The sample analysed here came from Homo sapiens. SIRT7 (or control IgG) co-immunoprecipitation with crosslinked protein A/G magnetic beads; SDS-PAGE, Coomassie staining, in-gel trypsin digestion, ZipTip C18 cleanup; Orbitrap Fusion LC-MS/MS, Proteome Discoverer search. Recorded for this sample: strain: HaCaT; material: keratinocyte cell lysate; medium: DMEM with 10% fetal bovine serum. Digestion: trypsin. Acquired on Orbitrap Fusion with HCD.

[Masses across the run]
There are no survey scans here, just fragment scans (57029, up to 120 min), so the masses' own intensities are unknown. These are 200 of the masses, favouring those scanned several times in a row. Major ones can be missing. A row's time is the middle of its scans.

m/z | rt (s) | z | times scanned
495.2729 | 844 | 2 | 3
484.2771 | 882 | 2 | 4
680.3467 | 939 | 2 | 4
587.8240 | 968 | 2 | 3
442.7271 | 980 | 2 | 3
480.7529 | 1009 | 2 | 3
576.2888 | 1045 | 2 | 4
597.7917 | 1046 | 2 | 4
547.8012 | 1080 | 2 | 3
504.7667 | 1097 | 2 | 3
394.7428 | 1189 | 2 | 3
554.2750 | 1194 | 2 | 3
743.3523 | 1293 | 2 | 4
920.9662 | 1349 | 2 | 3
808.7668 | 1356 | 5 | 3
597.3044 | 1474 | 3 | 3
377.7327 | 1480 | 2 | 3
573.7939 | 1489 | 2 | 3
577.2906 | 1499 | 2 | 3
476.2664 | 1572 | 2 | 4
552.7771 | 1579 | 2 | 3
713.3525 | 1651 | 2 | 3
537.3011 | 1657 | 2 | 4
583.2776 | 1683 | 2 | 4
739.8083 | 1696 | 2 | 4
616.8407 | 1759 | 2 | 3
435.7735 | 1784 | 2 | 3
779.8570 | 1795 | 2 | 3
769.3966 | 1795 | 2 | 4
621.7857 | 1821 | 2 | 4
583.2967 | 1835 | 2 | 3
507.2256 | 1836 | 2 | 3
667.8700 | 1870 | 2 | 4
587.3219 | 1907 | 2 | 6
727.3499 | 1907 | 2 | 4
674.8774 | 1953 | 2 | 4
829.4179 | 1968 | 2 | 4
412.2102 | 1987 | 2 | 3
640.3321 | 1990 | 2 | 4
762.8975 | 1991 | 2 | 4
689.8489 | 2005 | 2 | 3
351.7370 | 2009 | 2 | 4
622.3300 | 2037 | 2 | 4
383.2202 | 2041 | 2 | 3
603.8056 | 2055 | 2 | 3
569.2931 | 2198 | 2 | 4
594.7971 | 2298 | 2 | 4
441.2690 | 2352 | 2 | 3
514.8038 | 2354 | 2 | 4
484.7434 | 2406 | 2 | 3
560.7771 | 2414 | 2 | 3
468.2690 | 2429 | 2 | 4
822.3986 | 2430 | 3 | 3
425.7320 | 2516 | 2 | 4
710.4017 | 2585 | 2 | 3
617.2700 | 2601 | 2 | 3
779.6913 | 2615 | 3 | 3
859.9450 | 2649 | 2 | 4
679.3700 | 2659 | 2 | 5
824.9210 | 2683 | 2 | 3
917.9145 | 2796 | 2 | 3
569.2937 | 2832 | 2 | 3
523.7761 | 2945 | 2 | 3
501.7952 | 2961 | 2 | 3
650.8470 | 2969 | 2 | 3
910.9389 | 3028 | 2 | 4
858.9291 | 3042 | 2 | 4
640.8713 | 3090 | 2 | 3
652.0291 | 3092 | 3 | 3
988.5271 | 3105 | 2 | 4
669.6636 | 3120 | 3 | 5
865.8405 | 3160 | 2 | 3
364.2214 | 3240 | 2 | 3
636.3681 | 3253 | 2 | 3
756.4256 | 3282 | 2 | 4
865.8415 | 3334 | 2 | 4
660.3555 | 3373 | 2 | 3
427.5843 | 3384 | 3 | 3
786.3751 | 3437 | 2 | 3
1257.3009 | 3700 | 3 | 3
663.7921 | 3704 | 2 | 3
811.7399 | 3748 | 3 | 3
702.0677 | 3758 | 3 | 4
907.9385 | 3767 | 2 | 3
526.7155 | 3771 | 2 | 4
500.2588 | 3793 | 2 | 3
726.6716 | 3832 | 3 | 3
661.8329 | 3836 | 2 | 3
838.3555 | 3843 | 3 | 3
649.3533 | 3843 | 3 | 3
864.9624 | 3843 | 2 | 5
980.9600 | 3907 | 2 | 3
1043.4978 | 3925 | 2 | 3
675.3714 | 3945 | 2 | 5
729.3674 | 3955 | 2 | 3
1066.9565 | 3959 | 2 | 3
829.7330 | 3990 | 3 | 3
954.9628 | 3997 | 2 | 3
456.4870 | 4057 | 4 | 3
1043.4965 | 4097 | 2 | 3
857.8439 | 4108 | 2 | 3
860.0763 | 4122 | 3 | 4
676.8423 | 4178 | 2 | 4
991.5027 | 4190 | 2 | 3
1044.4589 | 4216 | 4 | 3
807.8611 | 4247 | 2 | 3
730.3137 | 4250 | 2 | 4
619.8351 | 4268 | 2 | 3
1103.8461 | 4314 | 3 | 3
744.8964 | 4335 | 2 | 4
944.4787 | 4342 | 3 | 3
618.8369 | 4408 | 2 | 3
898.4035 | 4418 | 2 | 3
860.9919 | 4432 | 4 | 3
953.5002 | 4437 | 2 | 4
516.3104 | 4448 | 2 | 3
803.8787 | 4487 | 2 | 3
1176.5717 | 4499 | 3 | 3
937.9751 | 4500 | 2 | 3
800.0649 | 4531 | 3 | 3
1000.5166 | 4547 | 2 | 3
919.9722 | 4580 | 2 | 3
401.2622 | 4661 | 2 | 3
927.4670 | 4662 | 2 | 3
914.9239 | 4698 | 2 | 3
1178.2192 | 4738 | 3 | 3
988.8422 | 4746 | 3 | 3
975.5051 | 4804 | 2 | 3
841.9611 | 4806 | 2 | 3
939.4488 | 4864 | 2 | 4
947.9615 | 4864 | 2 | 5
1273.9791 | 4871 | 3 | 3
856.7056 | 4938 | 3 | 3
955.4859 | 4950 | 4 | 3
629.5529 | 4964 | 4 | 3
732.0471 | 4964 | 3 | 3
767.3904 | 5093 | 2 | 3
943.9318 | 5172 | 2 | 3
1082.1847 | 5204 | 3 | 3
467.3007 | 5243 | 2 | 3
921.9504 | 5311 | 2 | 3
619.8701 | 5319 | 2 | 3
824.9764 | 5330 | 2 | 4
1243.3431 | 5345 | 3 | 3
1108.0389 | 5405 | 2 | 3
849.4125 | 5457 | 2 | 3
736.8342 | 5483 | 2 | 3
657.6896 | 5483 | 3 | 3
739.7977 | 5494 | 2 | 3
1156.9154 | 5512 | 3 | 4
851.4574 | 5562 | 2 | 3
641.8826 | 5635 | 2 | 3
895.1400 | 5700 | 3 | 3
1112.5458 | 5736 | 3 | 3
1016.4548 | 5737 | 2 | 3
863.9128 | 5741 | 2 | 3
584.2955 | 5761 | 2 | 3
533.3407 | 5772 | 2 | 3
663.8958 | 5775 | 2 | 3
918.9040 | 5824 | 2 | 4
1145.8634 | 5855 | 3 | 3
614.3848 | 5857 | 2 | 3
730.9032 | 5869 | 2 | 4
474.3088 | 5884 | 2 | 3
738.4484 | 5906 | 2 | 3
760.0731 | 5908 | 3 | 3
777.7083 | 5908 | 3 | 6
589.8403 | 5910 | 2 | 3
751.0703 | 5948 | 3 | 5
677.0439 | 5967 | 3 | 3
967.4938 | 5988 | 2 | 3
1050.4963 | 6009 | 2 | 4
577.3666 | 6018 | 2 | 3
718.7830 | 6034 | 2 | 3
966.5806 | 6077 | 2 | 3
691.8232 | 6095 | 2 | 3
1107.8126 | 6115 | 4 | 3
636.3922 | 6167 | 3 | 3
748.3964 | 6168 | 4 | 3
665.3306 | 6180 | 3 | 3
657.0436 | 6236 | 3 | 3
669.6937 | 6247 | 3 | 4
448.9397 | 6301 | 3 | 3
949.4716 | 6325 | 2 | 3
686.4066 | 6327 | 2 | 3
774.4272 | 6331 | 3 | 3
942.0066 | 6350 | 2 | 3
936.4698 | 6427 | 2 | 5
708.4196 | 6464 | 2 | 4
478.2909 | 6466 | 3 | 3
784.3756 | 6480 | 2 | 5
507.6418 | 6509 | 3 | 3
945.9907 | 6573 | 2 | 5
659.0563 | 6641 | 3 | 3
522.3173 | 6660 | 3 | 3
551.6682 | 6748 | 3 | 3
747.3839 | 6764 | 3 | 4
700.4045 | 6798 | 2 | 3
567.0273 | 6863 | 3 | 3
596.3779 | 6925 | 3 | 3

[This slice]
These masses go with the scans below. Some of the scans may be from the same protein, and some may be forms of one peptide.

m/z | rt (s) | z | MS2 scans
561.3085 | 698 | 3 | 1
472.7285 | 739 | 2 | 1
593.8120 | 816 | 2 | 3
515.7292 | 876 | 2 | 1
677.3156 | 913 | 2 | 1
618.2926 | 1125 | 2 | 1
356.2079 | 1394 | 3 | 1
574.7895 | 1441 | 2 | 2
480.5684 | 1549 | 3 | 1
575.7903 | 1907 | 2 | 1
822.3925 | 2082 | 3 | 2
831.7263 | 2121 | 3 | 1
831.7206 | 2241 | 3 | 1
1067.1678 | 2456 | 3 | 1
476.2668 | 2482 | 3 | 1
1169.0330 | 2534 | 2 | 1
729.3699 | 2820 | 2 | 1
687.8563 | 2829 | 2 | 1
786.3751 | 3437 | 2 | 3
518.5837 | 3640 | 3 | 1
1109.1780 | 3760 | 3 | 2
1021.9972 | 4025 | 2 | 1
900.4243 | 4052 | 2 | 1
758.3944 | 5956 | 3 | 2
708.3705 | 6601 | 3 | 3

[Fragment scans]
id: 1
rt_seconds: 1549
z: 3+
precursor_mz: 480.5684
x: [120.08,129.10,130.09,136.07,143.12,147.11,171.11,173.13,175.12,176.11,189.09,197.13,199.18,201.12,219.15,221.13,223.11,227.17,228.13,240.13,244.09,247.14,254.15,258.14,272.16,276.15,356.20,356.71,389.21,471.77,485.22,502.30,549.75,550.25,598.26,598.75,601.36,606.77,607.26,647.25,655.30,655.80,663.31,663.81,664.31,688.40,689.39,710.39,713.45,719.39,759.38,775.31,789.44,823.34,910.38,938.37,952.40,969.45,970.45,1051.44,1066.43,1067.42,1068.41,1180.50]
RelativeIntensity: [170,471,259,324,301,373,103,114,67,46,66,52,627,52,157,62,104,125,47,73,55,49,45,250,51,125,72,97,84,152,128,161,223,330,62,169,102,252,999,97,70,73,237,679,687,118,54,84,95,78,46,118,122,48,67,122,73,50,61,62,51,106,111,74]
Assigned peaks:
147.11,y1
276.15,y2
969.45,y7
485.22,y7 2+
549.75,y8 2+
607.26,y9 2+
663.81,y10 2+
227.17,b2
129.10,y1-H2O
130.09,y1-NH3
258.14,y2-H2O
550.25,y4-NH3
598.26,y9-H2O 2+
598.75,y9-NH3 2+
655.30,y10-NH3 2+
199.18,a2
244.09,DQ internal
136.07,imm. Y
655.80,y10-NH3 2+ iso1
664.31,y10 2+ iso1
970.45,y7 iso1
Matches:
1. ILN[Deamidated]EMRDQYEK 90%

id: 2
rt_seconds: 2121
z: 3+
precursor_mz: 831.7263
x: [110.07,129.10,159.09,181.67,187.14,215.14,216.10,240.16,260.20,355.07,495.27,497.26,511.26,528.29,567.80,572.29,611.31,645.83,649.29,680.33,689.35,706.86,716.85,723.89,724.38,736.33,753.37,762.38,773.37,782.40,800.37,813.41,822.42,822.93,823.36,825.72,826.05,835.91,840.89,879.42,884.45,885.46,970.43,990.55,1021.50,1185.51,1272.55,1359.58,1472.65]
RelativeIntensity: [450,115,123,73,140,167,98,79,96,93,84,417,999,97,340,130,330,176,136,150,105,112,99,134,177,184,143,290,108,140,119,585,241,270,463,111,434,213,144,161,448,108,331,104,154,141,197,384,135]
Assigned peaks:
649.29,y6
736.33,y7
823.36,y8
970.43,y9
1185.51,y11
1272.55,y12
1359.58,y13
1472.65,y14
840.89,y16 2+
813.41,b7
884.45,b8
1021.50,b9
511.26,b9 2+
567.80,b10 2+
611.31,b11 2+
762.38,b14 2+
835.91,b15 2+
879.42,b16 2+
645.83,b12-H2O 2+
689.35,b13-H2O 2+
753.37,b14-H2O 2+
825.72,parent-H2O 3+
826.05,parent-NH3 3+
216.10,SQ internal
110.07,imm. H
Matches:
1. RLLEGEDAHLSSSQFSSGS[Formyl]QSSR 10%
2. RLLEGEDAHLSSSQFSSGSQS[Formyl]SR 10%
3. RLLEGEDAHLSSSQFSSGSQSS[Formyl]R 10%
4. something unlisted 70%
The fragments leave the site open.

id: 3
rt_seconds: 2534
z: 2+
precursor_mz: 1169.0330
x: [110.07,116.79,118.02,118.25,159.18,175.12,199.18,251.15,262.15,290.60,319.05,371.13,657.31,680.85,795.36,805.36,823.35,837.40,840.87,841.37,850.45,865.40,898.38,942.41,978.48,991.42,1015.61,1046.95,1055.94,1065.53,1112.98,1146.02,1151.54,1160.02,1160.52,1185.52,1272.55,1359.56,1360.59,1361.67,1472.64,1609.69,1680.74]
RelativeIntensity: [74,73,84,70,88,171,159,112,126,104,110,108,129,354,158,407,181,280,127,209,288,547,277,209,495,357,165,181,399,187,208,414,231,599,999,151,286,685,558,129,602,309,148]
Assigned peaks:
175.12,y1
262.15,y2
795.36,y8
942.41,y9
1185.52,y11
1272.55,y12
1359.56,y13
1472.64,y14
1609.69,y15
805.36,y15 2+
1680.74,y16
840.87,y16 2+
898.38,y17 2+
991.42,y19 2+
1055.94,y20 2+
657.31,b6
865.40,b8
978.48,b9
1065.53,b10
1046.95,y20-H2O 2+
199.18,a2
837.40,a8
1160.02,parent-H2O 2+
1160.52,parent-NH3 2+
251.15,HL internal
110.07,imm. H
Matches:
1. LLEGEDAHLSSS[Formyl]QFSSGSQSSR 60%
2. LLEGEDAHLSS[Formyl]SQFSSGSQSSR 10%
3. something unlisted 30%
The fragments leave the site open.

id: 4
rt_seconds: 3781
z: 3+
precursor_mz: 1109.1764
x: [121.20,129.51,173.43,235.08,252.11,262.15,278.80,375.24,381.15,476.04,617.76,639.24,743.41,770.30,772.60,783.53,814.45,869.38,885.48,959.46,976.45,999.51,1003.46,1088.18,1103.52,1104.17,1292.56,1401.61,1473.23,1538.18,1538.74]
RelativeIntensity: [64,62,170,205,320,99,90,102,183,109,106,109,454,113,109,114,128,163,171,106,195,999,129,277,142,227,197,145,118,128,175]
Assigned peaks:
262.15,y2
375.24,y3
743.41,y7
814.45,y8
885.48,y9
252.11,b2
381.15,b3
639.24,b5
869.38,b16 2+
235.08,b2-NH3
1103.52,parent-NH3 3+
Matches:
1. NHEEEMNALRGQVGGDVNVEM[Oxidation]DAAPGVDLSR 85%
2. something unlisted 15%

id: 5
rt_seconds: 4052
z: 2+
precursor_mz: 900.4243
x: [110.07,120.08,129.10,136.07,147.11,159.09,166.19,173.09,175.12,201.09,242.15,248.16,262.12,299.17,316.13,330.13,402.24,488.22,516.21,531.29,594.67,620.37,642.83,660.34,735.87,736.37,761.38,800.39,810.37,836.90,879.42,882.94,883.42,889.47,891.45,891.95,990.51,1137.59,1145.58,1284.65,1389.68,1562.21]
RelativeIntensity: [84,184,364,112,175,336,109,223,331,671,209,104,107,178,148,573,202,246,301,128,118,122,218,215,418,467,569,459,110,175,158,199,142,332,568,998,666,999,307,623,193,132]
Assigned peaks:
175.12,y1
402.24,y3
531.29,y4
660.34,y5
761.38,y6
889.47,y7
990.51,y8
1137.59,y9
1284.65,y10
642.83,y10 2+
735.87,y11 2+
800.39,y12 2+
201.09,b2
330.13,b3
516.21,b4
173.09,a2
316.13,EW internal
120.08,imm. F
159.09,imm. W
736.37,y11 2+ iso1
Matches:
1. AEEWFFTKTEELNR 90%

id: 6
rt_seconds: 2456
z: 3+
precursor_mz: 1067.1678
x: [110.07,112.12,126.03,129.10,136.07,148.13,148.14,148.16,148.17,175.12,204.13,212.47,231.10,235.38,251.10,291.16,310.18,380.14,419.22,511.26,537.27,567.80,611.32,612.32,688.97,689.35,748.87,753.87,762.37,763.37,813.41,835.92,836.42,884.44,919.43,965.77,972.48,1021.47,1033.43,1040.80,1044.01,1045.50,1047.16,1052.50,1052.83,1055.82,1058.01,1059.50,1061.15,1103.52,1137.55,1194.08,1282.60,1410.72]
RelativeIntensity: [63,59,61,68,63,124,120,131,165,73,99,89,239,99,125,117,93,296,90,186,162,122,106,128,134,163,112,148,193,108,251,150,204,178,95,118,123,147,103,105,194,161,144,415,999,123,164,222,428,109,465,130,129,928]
Assigned peaks:
175.12,y1
537.27,y5
813.41,b7
884.44,b8
511.26,b9 2+
567.80,b10 2+
611.32,b11 2+
762.37,b14 2+
835.92,b15 2+
1059.50,b20 2+
689.35,b13-H2O 2+
753.87,b14-NH3 2+
1061.15,parent-NH3 3+
110.07,imm. H
836.42,b15 2+ iso1
Matches:
1. RLLEGEDAHLSSSQFSSGSQ[Deamidated]SSRDVTSSSR isolated at M+1 75%
2. RLLEGEDAHLSSSQFSSGSQSSRDVTSSSR isolated at M+2 10%
3. something unlisted 15%
A deamidated peptide is hard to tell from a heavier isotope of the unmodified one.

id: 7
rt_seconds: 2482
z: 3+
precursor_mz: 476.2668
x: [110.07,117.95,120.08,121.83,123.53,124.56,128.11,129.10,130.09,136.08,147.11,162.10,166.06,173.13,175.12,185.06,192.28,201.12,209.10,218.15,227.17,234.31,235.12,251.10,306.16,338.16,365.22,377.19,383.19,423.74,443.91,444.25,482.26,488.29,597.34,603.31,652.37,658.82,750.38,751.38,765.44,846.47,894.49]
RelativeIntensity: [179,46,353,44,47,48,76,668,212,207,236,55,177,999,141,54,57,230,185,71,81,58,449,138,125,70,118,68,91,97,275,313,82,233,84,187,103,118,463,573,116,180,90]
Assigned peaks:
147.11,y1
218.15,y2
365.22,y3
846.47,y8
423.74,y8 2+
443.91,y12 3+
235.12,b2
306.16,b3
482.26,b9 2+
129.10,y1-H2O
130.09,y1-NH3
201.12,y2-NH3
110.07,imm. H
120.08,imm. F
444.25,y12 3+ iso1
Matches:
1. PHAFKPGDLVFAK 99%

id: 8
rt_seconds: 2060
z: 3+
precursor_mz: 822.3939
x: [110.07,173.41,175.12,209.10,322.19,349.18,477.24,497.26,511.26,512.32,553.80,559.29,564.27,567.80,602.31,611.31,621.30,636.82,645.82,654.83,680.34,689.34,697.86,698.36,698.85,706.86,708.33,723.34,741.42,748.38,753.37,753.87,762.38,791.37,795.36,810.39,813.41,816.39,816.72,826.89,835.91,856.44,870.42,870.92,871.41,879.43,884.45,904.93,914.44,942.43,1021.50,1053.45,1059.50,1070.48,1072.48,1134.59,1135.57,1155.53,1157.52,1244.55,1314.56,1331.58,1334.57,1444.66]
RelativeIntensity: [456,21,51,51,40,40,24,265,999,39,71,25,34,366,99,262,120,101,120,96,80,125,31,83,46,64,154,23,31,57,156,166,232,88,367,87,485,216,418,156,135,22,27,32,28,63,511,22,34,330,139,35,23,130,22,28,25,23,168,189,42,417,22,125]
Assigned peaks:
175.12,y1
349.18,y3
477.24,y4
564.27,y5
621.30,y6
708.33,y7
795.36,y8
942.43,y9
1070.48,y10
1157.52,y11
1244.55,y12
1331.58,y13
1444.66,y14
791.37,y15 2+
826.89,y16 2+
512.32,b4
813.41,b7
884.45,b8
1021.50,b9
511.26,b9 2+
1134.59,b10
567.80,b10 2+
611.31,b11 2+
654.83,b12 2+
762.38,b14 2+
835.91,b15 2+
879.43,b16 2+
1053.45,y10-NH3
1314.56,y13-NH3
559.29,b10-NH3 2+
602.31,b11-H2O 2+
645.82,b12-H2O 2+
689.34,b13-H2O 2+
753.37,b14-H2O 2+
870.42,b16-H2O 2+
816.39,parent-H2O 3+
816.72,parent-NH3 3+
209.10,AH internal
322.19,AHL internal
110.07,imm. H
753.87,b14-H2O 2+ iso1
870.92,b16-H2O 2+ iso1
Matches:
1. RLLEGEDAHLSSSQFSSGSQSSR 99%

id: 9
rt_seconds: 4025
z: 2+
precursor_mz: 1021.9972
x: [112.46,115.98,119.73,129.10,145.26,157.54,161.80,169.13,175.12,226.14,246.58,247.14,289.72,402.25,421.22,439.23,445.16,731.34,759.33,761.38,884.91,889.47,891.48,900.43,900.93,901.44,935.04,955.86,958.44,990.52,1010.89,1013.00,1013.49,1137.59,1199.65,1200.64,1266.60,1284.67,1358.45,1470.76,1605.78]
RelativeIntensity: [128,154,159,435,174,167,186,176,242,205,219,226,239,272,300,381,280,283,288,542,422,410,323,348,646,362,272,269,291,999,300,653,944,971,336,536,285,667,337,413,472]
Relative to scan 5, this peptide measures about 243.15 Da heavier. Recurring here: that scan's y1, y3, y6, y7, y8, y9 and y10.
Assigned peaks:
175.12,y1
402.25,y3
761.38,y6
889.47,y7
990.52,y8
1137.59,y9
1284.67,y10
1470.76,y11
900.43,y14 2+
759.33,b6
1013.00,parent-H2O 2+
1013.49,parent-NH3 2+
445.16,DAEE internal
900.93,y14 2+ iso1
Matches:
1. KDAEEWFFTKTEELNR 99%

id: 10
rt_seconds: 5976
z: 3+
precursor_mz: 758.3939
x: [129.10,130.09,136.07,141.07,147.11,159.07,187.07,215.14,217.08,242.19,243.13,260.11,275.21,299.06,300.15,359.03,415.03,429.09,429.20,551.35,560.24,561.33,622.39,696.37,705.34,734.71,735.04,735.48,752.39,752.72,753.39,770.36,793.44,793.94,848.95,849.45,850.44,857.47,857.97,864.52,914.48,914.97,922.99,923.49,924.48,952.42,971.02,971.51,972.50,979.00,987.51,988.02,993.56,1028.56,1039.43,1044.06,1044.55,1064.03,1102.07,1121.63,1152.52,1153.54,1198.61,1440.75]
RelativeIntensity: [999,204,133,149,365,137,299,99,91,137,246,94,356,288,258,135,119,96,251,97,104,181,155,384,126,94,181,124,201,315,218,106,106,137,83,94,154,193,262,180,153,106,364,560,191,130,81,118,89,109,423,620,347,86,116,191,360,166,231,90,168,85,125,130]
Assigned peaks:
147.11,y1
275.21,y2
551.35,y4
622.39,y5
735.48,y6
864.52,y7
993.56,y8
561.33,y9 2+
793.44,y13 2+
857.47,y14 2+
922.99,y15 2+
987.51,y16 2+
1044.06,y17 2+
696.37,y17 3+
734.71,y18 3+
187.07,b2
300.15,b3
429.20,b4
560.24,b5
952.42,b8
1039.43,b9
1152.52,b10
705.34,b12 2+
1064.03,b18 2+
129.10,y1-H2O
130.09,y1-NH3
848.95,y14-NH3 2+
914.48,y15-NH3 2+
979.00,y16-NH3 2+
159.07,a2
752.39,parent-H2O 3+
752.72,parent-NH3 3+
215.14,LE-CO internal
242.19,LK internal
243.13,LE internal
260.11,MQ internal
136.07,imm. Y
735.04,y18 3+ iso1
793.94,y13 2+ iso1
849.45,y14-NH3 2+ iso1
857.97,y14 2+ iso1
923.49,y15 2+ iso1
988.02,y16 2+ iso1
1044.55,y17 2+ iso1
Matches:
1. ADLEMQIESLKEELAYLKK and a sodium ion in place of a proton (+21.982 Da), position not fixed by the fragments 90%

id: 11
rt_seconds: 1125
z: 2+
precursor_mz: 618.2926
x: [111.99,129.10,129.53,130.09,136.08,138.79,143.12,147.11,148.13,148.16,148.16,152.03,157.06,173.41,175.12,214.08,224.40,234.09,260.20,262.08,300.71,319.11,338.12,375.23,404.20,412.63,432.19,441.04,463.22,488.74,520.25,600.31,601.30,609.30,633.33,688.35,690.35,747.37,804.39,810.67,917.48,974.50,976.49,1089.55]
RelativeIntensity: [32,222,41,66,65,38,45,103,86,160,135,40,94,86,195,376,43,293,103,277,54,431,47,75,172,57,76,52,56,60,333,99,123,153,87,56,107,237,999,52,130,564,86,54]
Assigned peaks:
175.12,y1
463.22,y5
520.25,y6
633.33,y7
690.35,y8
747.37,y9
804.39,y10
917.48,y11
974.50,y12
262.08,b2
319.11,b3
432.19,b4
234.09,a2
404.20,a4
Matches:
1. SC[+71.0371]GIGGGIGGGSSR 90%

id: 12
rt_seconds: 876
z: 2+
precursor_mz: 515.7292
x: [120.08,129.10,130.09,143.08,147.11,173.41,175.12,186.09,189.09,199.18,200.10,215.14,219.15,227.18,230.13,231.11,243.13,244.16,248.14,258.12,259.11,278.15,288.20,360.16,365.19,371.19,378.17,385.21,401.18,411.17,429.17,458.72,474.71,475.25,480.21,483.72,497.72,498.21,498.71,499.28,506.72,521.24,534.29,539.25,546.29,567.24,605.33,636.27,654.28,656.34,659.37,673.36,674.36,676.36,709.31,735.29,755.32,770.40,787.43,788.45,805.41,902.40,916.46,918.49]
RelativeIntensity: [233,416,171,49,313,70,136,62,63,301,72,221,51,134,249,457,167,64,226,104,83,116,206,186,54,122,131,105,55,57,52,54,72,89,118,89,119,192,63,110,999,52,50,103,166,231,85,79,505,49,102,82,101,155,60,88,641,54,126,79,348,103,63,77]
Assigned peaks:
147.11,y1
278.15,y2
365.19,y3
480.21,y4
567.24,y5
654.28,y6
755.32,y7
378.17,y7 2+
902.40,y8
129.10,y1-H2O
130.09,y1-NH3
636.27,y6-H2O
258.12,b2-H2O
259.11,b2-NH3
360.16,b3-NH3
735.29,b7-H2O
248.14,a2
506.72,parent-H2O 2+
189.09,TS internal
120.08,imm. F
Matches:
1. QFTSSS[Formyl]SMK 55%
2. QFTS[Formyl]SSSMK 20%
3. QFTSS[Formyl]SSMK 10%
4. something unlisted 15%
The fragments leave the site open.

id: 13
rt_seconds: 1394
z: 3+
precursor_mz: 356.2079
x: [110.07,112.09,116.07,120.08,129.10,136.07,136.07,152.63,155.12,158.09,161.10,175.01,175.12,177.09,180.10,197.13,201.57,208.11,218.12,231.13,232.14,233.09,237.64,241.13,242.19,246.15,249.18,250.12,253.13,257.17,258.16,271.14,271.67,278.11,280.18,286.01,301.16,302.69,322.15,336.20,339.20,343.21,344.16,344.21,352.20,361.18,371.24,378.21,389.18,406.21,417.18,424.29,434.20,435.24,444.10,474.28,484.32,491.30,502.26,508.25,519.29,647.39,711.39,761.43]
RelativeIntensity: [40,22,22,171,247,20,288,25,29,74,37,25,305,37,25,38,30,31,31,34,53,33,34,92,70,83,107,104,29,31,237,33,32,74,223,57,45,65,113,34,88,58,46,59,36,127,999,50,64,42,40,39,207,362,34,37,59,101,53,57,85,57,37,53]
Assigned peaks:
175.12,y1
322.15,y2
435.24,y3
218.12,y3 2+
711.39,y5
242.19,b2
519.29,b4
158.09,y1-NH3
258.16,y2-CH4SO
371.24,y3-CH4SO
484.32,y4-CH4SO
647.39,y5-CH4SO
761.43,y6-CH4SO
339.20,b3-NH3
502.26,b4-NH3
491.30,a4
406.21,KNY internal
112.09,imm. R-NH3
136.07,imm. Y
Matches:
1. IKNYILM[Oxidation]R 98%

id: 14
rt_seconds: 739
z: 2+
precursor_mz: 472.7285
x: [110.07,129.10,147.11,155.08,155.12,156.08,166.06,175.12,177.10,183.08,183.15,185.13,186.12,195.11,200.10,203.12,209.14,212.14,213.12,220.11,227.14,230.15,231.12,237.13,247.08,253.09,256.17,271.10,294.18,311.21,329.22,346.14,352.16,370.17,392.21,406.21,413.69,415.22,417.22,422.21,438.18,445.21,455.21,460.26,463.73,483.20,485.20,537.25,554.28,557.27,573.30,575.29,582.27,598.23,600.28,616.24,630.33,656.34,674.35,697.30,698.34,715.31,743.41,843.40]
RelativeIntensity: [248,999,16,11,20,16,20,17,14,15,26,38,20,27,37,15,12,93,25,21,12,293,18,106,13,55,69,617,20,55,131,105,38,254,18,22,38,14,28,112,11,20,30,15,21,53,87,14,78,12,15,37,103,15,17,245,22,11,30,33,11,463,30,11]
Assigned peaks:
271.10,y2
370.17,y3
485.20,y4
616.24,y5
715.31,y6
843.40,y7
422.21,y7 2+
230.15,b2
329.22,b3
460.26,b4
575.29,b5
674.35,b6
406.21,b7 2+
253.09,y2-H2O
352.16,y3-H2O
598.23,y5-H2O
697.30,y6-H2O
413.69,y7-NH3 2+
212.14,b2-H2O
213.12,b2-NH3
311.21,b3-H2O
557.27,b5-H2O
656.34,b6-H2O
463.73,parent-H2O 2+
203.12,VM-CO internal
209.14,VH-CO internal
231.12,VM internal
237.13,VH internal
247.08,MD internal
346.14,VMD internal
445.21,VMDV internal
483.20,MDVH internal
110.07,imm. H
Matches:
1. TKVMDVHD 99%

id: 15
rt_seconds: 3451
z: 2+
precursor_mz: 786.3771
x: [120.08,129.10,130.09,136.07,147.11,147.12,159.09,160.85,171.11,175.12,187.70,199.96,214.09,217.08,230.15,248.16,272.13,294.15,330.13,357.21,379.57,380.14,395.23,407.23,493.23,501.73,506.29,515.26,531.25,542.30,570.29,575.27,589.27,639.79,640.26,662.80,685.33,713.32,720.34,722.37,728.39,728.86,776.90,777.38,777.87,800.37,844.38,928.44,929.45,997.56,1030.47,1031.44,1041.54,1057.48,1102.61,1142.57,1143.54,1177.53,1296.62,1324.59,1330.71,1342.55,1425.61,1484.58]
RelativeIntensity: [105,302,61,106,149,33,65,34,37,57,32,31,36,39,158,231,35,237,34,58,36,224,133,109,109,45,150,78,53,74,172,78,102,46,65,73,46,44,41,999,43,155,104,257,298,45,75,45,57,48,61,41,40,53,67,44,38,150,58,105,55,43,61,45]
Assigned peaks:
147.11,y1
248.16,y2
395.23,y3
542.30,y4
728.39,y5
1057.48,y8
728.86,y11 2+
272.13,b2
515.26,b4
844.38,b7
1030.47,b8
1177.53,b9
589.27,b9 2+
1324.59,b10
662.80,b10 2+
713.32,b11 2+
129.10,y1-H2O
130.09,y1-NH3
230.15,y2-H2O
720.34,y11-NH3 2+
777.38,parent-H2O 2+
777.87,parent-NH3 2+
330.13,AEE internal
120.08,imm. F
159.09,imm. W
Matches:
1. N[Deamidated]RKDAEEWFFTK 99%

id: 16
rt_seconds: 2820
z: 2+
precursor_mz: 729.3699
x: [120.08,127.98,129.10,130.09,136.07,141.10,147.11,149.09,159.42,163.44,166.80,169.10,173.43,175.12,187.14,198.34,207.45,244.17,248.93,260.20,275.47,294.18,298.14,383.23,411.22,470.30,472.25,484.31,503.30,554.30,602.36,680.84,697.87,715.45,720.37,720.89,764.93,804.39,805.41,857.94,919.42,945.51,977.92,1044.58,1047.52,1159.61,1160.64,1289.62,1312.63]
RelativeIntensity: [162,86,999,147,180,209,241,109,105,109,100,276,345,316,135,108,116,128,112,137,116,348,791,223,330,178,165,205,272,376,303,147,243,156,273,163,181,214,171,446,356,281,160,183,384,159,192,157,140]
Assigned peaks:
147.11,y1
294.18,y2
554.30,y4
804.39,y6
919.42,y7
1047.52,y8
680.84,y11 2+
169.10,b2
298.14,b3
411.22,b4
129.10,y1-H2O
130.09,y1-NH3
141.10,a2
383.23,a4
720.37,parent-H2O 2+
120.08,imm. F
136.07,imm. Y
Matches:
1. PAEIKDYSPYFK 99%

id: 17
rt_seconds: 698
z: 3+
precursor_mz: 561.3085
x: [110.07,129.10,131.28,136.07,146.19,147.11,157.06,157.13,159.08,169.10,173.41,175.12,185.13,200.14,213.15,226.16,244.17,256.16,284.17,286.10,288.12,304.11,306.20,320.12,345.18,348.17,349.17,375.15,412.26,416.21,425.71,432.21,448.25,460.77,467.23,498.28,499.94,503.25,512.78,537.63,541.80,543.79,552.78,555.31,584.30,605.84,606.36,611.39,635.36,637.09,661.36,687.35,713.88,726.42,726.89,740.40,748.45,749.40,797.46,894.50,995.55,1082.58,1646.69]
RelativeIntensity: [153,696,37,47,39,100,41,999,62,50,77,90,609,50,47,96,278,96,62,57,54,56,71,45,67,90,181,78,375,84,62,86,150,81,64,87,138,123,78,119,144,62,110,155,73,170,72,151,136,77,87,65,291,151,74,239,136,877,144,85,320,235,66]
Assigned peaks:
147.11,y1
244.17,y2
412.26,y4
611.39,y6
306.20,y6 2+
726.42,y7
797.46,y8
995.55,y10
498.28,y10 2+
1082.58,y11
541.80,y11 2+
605.84,y12 2+
713.88,y14 2+
749.40,y15 2+
499.94,y15 3+
537.63,y16 3+
185.13,b2
256.16,b3
129.10,y1-H2O
226.16,y2-H2O
661.36,y13-H2O 2+
740.40,y15-H2O 2+
157.13,a2
555.31,parent-H2O 3+
159.08,AS internal
169.10,PA internal
288.12,ASE internal
345.18,SEK internal
416.21,ASEK internal
Matches:
1. ALASEKSPTADAKPAPK 99%

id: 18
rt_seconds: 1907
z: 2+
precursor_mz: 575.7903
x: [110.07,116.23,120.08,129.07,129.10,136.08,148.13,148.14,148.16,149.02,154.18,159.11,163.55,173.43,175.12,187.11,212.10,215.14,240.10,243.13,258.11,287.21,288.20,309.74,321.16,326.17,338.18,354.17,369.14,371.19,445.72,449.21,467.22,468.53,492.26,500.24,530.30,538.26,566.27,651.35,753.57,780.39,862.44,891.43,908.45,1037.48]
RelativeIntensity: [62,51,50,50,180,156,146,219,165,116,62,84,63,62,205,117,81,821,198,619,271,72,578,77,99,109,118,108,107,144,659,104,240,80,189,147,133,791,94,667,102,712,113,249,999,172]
Assigned peaks:
175.12,y1
338.18,y2
467.22,y3
538.26,y4
651.35,y5
326.17,y5 2+
780.39,y6
908.45,y7
1037.48,y8
243.13,b2
371.19,b3
500.24,b4
321.16,y2-NH3
449.21,y3-H2O
891.43,y7-NH3
445.72,y7-H2O 2+
354.17,b3-NH3
215.14,a2
240.10,EQ-H2O internal
258.11,EQ internal
136.08,imm. Y
Matches:
1. LEQEIAT[Formyl]YR 90%

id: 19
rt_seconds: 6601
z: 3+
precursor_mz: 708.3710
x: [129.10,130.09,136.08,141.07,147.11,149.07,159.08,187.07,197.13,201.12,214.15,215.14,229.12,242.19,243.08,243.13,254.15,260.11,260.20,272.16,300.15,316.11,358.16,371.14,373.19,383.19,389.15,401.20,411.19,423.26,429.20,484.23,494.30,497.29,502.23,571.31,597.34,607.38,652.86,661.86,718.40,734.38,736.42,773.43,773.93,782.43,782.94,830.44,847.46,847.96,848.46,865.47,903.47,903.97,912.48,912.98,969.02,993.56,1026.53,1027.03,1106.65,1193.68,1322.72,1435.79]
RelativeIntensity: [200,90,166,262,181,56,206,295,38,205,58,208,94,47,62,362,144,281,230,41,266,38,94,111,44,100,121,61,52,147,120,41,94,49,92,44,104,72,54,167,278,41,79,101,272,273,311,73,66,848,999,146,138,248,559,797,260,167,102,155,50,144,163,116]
Against scan 10, this peptide measures about 150.07 Da lighter. Recurring here: scan 10's b2, b3, b4 and y1. Moved by the same mass, divided by the ion's charge: scan 10's y13 2+ to 718.40 (y12 2+ here), y14 2+ to 782.43 (y13 2+ here), y15 2+ to 847.96 (y14 2+ here), y16 2+ to 912.48 (y15 2+ here), y17 2+ to 969.02 (y16 2+ here).
Assigned peaks:
147.11,y1
260.20,y2
423.26,y3
494.30,y4
607.38,y5
736.42,y6
865.47,y7
993.56,y8
497.29,y8 2+
1106.65,y9
1193.68,y10
597.34,y10 2+
1322.72,y11
661.86,y11 2+
1435.79,y12
718.40,y12 2+
782.43,y13 2+
847.96,y14 2+
912.48,y15 2+
969.02,y16 2+
1026.53,y17 2+
187.07,b2
300.15,b3
429.20,b4
129.10,y1-H2O
130.09,y1-NH3
242.19,y2-H2O
847.46,y7-H2O
652.86,y11-H2O 2+
773.43,y13-H2O 2+
773.93,y13-NH3 2+
903.47,y15-H2O 2+
411.19,b4-H2O
159.08,a2
272.16,a3
401.20,a4
201.12,SL internal
215.14,LE-CO internal
229.12,DL internal
243.13,LE internal
260.11,MQ internal
358.16,DLE internal
371.14,EMQ-H2O internal
373.19,MQI internal
389.15,EMQ internal
502.23,LEMQ internal
136.08,imm. Y
782.94,y13 2+ iso1
848.46,y14 2+ iso1
903.97,y15-H2O 2+ iso1
912.98,y15 2+ iso1
1027.03,y17 2+ iso1
Matches:
1. ADLEMQIESLKEELAYLK 99%

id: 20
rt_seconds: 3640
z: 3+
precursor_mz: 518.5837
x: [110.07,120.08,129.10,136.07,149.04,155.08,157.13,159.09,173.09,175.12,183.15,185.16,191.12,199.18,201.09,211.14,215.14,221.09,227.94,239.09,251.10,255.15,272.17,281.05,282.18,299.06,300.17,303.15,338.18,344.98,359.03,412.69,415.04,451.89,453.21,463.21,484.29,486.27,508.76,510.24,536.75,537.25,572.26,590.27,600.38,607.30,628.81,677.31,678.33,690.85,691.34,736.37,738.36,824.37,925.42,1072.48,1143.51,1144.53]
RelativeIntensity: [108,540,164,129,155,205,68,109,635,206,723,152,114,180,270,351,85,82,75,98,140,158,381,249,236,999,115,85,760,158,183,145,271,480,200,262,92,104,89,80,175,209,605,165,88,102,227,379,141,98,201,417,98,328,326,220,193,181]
Assigned peaks: nothing assigned
Matches: unknown

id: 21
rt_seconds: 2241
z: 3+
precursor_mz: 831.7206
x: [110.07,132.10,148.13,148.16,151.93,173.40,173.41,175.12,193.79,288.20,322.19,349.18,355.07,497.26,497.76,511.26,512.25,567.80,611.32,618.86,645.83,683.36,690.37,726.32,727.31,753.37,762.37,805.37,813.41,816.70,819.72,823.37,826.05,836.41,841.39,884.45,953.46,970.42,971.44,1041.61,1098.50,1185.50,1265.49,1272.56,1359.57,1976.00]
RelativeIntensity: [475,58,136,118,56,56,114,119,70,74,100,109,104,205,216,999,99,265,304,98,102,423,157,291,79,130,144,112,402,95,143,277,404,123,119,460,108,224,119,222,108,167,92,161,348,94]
Assigned peaks:
175.12,y1
349.18,y3
823.37,y8
970.42,y9
1098.50,y10
1185.50,y11
1272.56,y12
1359.57,y13
805.37,y15 2+
813.41,b7
884.45,b8
511.26,b9 2+
567.80,b10 2+
611.32,b11 2+
762.37,b14 2+
645.83,b12-H2O 2+
753.37,b14-H2O 2+
826.05,parent-NH3 3+
322.19,AHL internal
110.07,imm. H
Matches:
1. RLLEGEDAHLSSSQFS[Formyl]SGSQSSR 25%
2. RLLEGEDAHLSSSQFSSGS[Formyl]QSSR 25%
3. RLLEGEDAHLSSSQFSS[Formyl]GSQSSR 25%
4. something unlisted 25%
The fragments leave the site open.

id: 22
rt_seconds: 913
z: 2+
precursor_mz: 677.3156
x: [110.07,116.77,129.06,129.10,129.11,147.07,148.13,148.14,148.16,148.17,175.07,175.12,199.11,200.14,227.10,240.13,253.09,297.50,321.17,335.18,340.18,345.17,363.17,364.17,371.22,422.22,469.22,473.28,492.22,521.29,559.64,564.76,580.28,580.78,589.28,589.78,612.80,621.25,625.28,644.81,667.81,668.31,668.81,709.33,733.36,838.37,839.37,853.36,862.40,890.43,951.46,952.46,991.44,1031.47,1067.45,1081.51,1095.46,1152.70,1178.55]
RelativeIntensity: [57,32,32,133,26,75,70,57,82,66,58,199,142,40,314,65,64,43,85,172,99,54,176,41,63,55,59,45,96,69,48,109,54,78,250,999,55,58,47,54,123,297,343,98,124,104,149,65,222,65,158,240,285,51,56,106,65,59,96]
Assigned peaks:
175.12,y1
473.28,y4
733.36,y6
862.40,y7
991.44,y8
564.76,y9 2+
363.17,b3
492.22,b4
621.25,b5
345.17,b3-H2O
335.18,a3
668.31,parent-H2O 2+
110.07,imm. H
129.11,imm. R
668.81,parent-H2O 2+ iso1
Matches:
1. KN[Ammonia-loss]HEEEMNALR 75%
2. something unlisted 25%

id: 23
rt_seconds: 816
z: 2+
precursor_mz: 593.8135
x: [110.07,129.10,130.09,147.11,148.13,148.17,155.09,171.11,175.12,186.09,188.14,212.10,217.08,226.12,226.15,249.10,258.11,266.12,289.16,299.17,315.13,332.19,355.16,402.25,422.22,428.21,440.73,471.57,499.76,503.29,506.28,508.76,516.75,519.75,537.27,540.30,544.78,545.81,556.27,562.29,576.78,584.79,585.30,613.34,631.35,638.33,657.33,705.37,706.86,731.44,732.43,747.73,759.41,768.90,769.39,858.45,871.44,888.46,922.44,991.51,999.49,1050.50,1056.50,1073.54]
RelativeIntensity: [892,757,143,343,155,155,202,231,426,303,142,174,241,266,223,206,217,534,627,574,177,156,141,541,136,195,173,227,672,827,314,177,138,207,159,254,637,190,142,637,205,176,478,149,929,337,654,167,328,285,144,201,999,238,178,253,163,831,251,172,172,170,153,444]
Assigned peaks:
175.12,y1
289.16,y2
402.25,y3
503.29,y4
631.35,y5
759.41,y6
888.46,y7
508.76,y8 2+
1073.54,y9
537.27,y9 2+
171.11,b2
299.17,b3
428.21,b4
556.27,b5
613.34,y5-H2O
499.76,y8-H2O 2+
585.30,parent-NH3 2+
186.09,GQ internal
258.11,QE internal
315.13,GQE internal
Matches:
1. LGQEQQTLNR 99%

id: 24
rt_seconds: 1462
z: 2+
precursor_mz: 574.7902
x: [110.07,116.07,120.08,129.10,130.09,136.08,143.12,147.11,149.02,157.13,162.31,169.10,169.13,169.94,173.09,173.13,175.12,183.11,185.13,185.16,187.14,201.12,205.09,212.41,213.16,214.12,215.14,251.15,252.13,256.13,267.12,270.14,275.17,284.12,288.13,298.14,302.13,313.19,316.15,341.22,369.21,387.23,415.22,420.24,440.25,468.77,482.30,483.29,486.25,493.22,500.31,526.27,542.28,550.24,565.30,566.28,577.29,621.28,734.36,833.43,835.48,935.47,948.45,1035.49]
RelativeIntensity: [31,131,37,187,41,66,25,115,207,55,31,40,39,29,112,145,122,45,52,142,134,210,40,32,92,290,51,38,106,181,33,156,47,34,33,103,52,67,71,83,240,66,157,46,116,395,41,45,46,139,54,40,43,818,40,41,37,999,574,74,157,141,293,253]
Assigned peaks:
175.12,y1
493.22,y4
550.24,y5
621.28,y6
734.36,y7
833.43,y8
948.45,y9
1035.49,y10
201.12,b2
316.15,b3
415.22,b4
302.13,y6-H2O 2+
183.11,b2-H2O
298.14,b3-H2O
173.13,a2
387.23,a4
157.13,LA-CO internal
185.13,LA internal
185.16,VL-CO internal
213.16,VL internal
341.22,VLAG internal
Matches:
1. ISS[+27.9949]VLAGGSC[+71.0371]R 40%
2. something unlisted 60%

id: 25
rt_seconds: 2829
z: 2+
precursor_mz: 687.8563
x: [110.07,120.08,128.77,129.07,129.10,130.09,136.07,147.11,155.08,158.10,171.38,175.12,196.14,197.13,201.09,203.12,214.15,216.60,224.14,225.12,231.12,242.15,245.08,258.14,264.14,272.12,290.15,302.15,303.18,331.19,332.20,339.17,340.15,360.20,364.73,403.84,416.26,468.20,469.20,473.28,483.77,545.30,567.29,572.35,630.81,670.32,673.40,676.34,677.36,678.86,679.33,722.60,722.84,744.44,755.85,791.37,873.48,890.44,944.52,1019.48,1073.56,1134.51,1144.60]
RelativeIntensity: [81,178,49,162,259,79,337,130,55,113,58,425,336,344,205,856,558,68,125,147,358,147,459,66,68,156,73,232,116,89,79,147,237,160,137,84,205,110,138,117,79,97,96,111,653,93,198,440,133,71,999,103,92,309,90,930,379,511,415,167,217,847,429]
Assigned peaks:
175.12,y1
303.18,y2
360.20,y3
473.28,y4
572.35,y5
673.40,y6
744.44,y7
873.48,y8
944.52,y9
1073.56,y10
1144.60,y11
231.12,b2
302.15,b3
203.12,a2
678.86,parent-H2O 2+
272.12,AEA internal
Matches:
1. MVAEAEATVLGQR 99%

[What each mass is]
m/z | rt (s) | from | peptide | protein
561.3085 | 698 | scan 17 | ALASEKSPTADAKPAPK | LAD1
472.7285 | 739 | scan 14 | TKVMDVHD | KRT14 (or a close relative)
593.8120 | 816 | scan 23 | LGQEQQTLNR | CGN
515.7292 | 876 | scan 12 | QFTSSS[Formyl]SMK (site uncertain) | KRT14 (or a close relative)
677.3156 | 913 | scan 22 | KN[Ammonia-loss]HEEEMNALR (uncertain) | KRT14 (or a close relative), if the peptide is right
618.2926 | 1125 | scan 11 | SC[+71.0371]GIGGGIGGGSSR | KRT14 (or a close relative)
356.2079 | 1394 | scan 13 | IKNYILM[Oxidation]R | MATR3
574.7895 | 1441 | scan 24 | ISS[+27.9949]VLAGGSC[+71.0371]R (only a guess) | KRT14 (or a close relative), if the peptide is right
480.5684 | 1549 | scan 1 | ILN[Deamidated]EMRDQYEK | KRT14 (or a close relative)
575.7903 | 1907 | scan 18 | LEQEIAT[Formyl]YR | KRT14 (or a close relative)
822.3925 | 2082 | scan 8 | RLLEGEDAHLSSSQFSSGSQSSR | KRT14 (or a close relative)
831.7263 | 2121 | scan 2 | RLLEGEDAHLSSSQFSSGS[Formyl]QSSR (only a guess) | KRT14 (or a close relative), if the peptide is right
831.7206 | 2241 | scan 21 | RLLEGEDAHLSSSQFS[Formyl]SGSQSSR (only a guess) | KRT14 (or a close relative), if the peptide is right
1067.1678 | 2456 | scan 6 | RLLEGEDAHLSSSQFSSGSQ[Deamidated]SSRDVTSSSR isolated at M+1 (uncertain) | KRT14 (or a close relative)
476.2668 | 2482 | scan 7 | PHAFKPGDLVFAK | HDGFL2
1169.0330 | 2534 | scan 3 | LLEGEDAHLSSS[Formyl]QFSSGSQSSR (uncertain) | KRT14 (or a close relative), if the peptide is right
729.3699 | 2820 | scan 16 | PAEIKDYSPYFK | KRT14 (or a close relative)
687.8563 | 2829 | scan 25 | MVAEAEATVLGQR | CGN
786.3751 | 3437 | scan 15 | N[Deamidated]RKDAEEWFFTK | KRT14 (or a close relative)
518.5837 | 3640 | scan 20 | unknown | -
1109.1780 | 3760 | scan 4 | NHEEEMNALRGQVGGDVNVEM[Oxidation]DAAPGVDLSR | KRT14 (or a close relative)
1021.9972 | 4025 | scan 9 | KDAEEWFFTKTEELNR | KRT14 (or a close relative)
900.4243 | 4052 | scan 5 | AEEWFFTKTEELNR | KRT14 (or a close relative)
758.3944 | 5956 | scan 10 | ADLEMQIESLKEELAYLKK plus a sodium ion in place of a proton (+21.982 Da), site not determined | KRT14 (or a close relative)
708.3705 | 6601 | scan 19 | ADLEMQIESLKEELAYLK | KRT14 (or a close relative)

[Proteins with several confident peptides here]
- Scans 1, 4, 5, 6, 8, 9, 10, 11, 12, 14, 15, 16, 18 and 19: 14 peptides of Keratin, type I cytoskeletal 14 (KRT14, P02533). These scans cover residues 7-15, 17-30, 156-167, 233-293, 298-315, 408-446 and 450-457 of its 472 residues. 4 of the peptides could also come from a close relative. Scans 2, 3, 21, 22 and 24 may belong here too.
- Scans 23 and 25: 2 peptides of Cingulin (CGN, Q9P2M7). These scans cover residues 705-717 and 812-821 of its 1203 residues.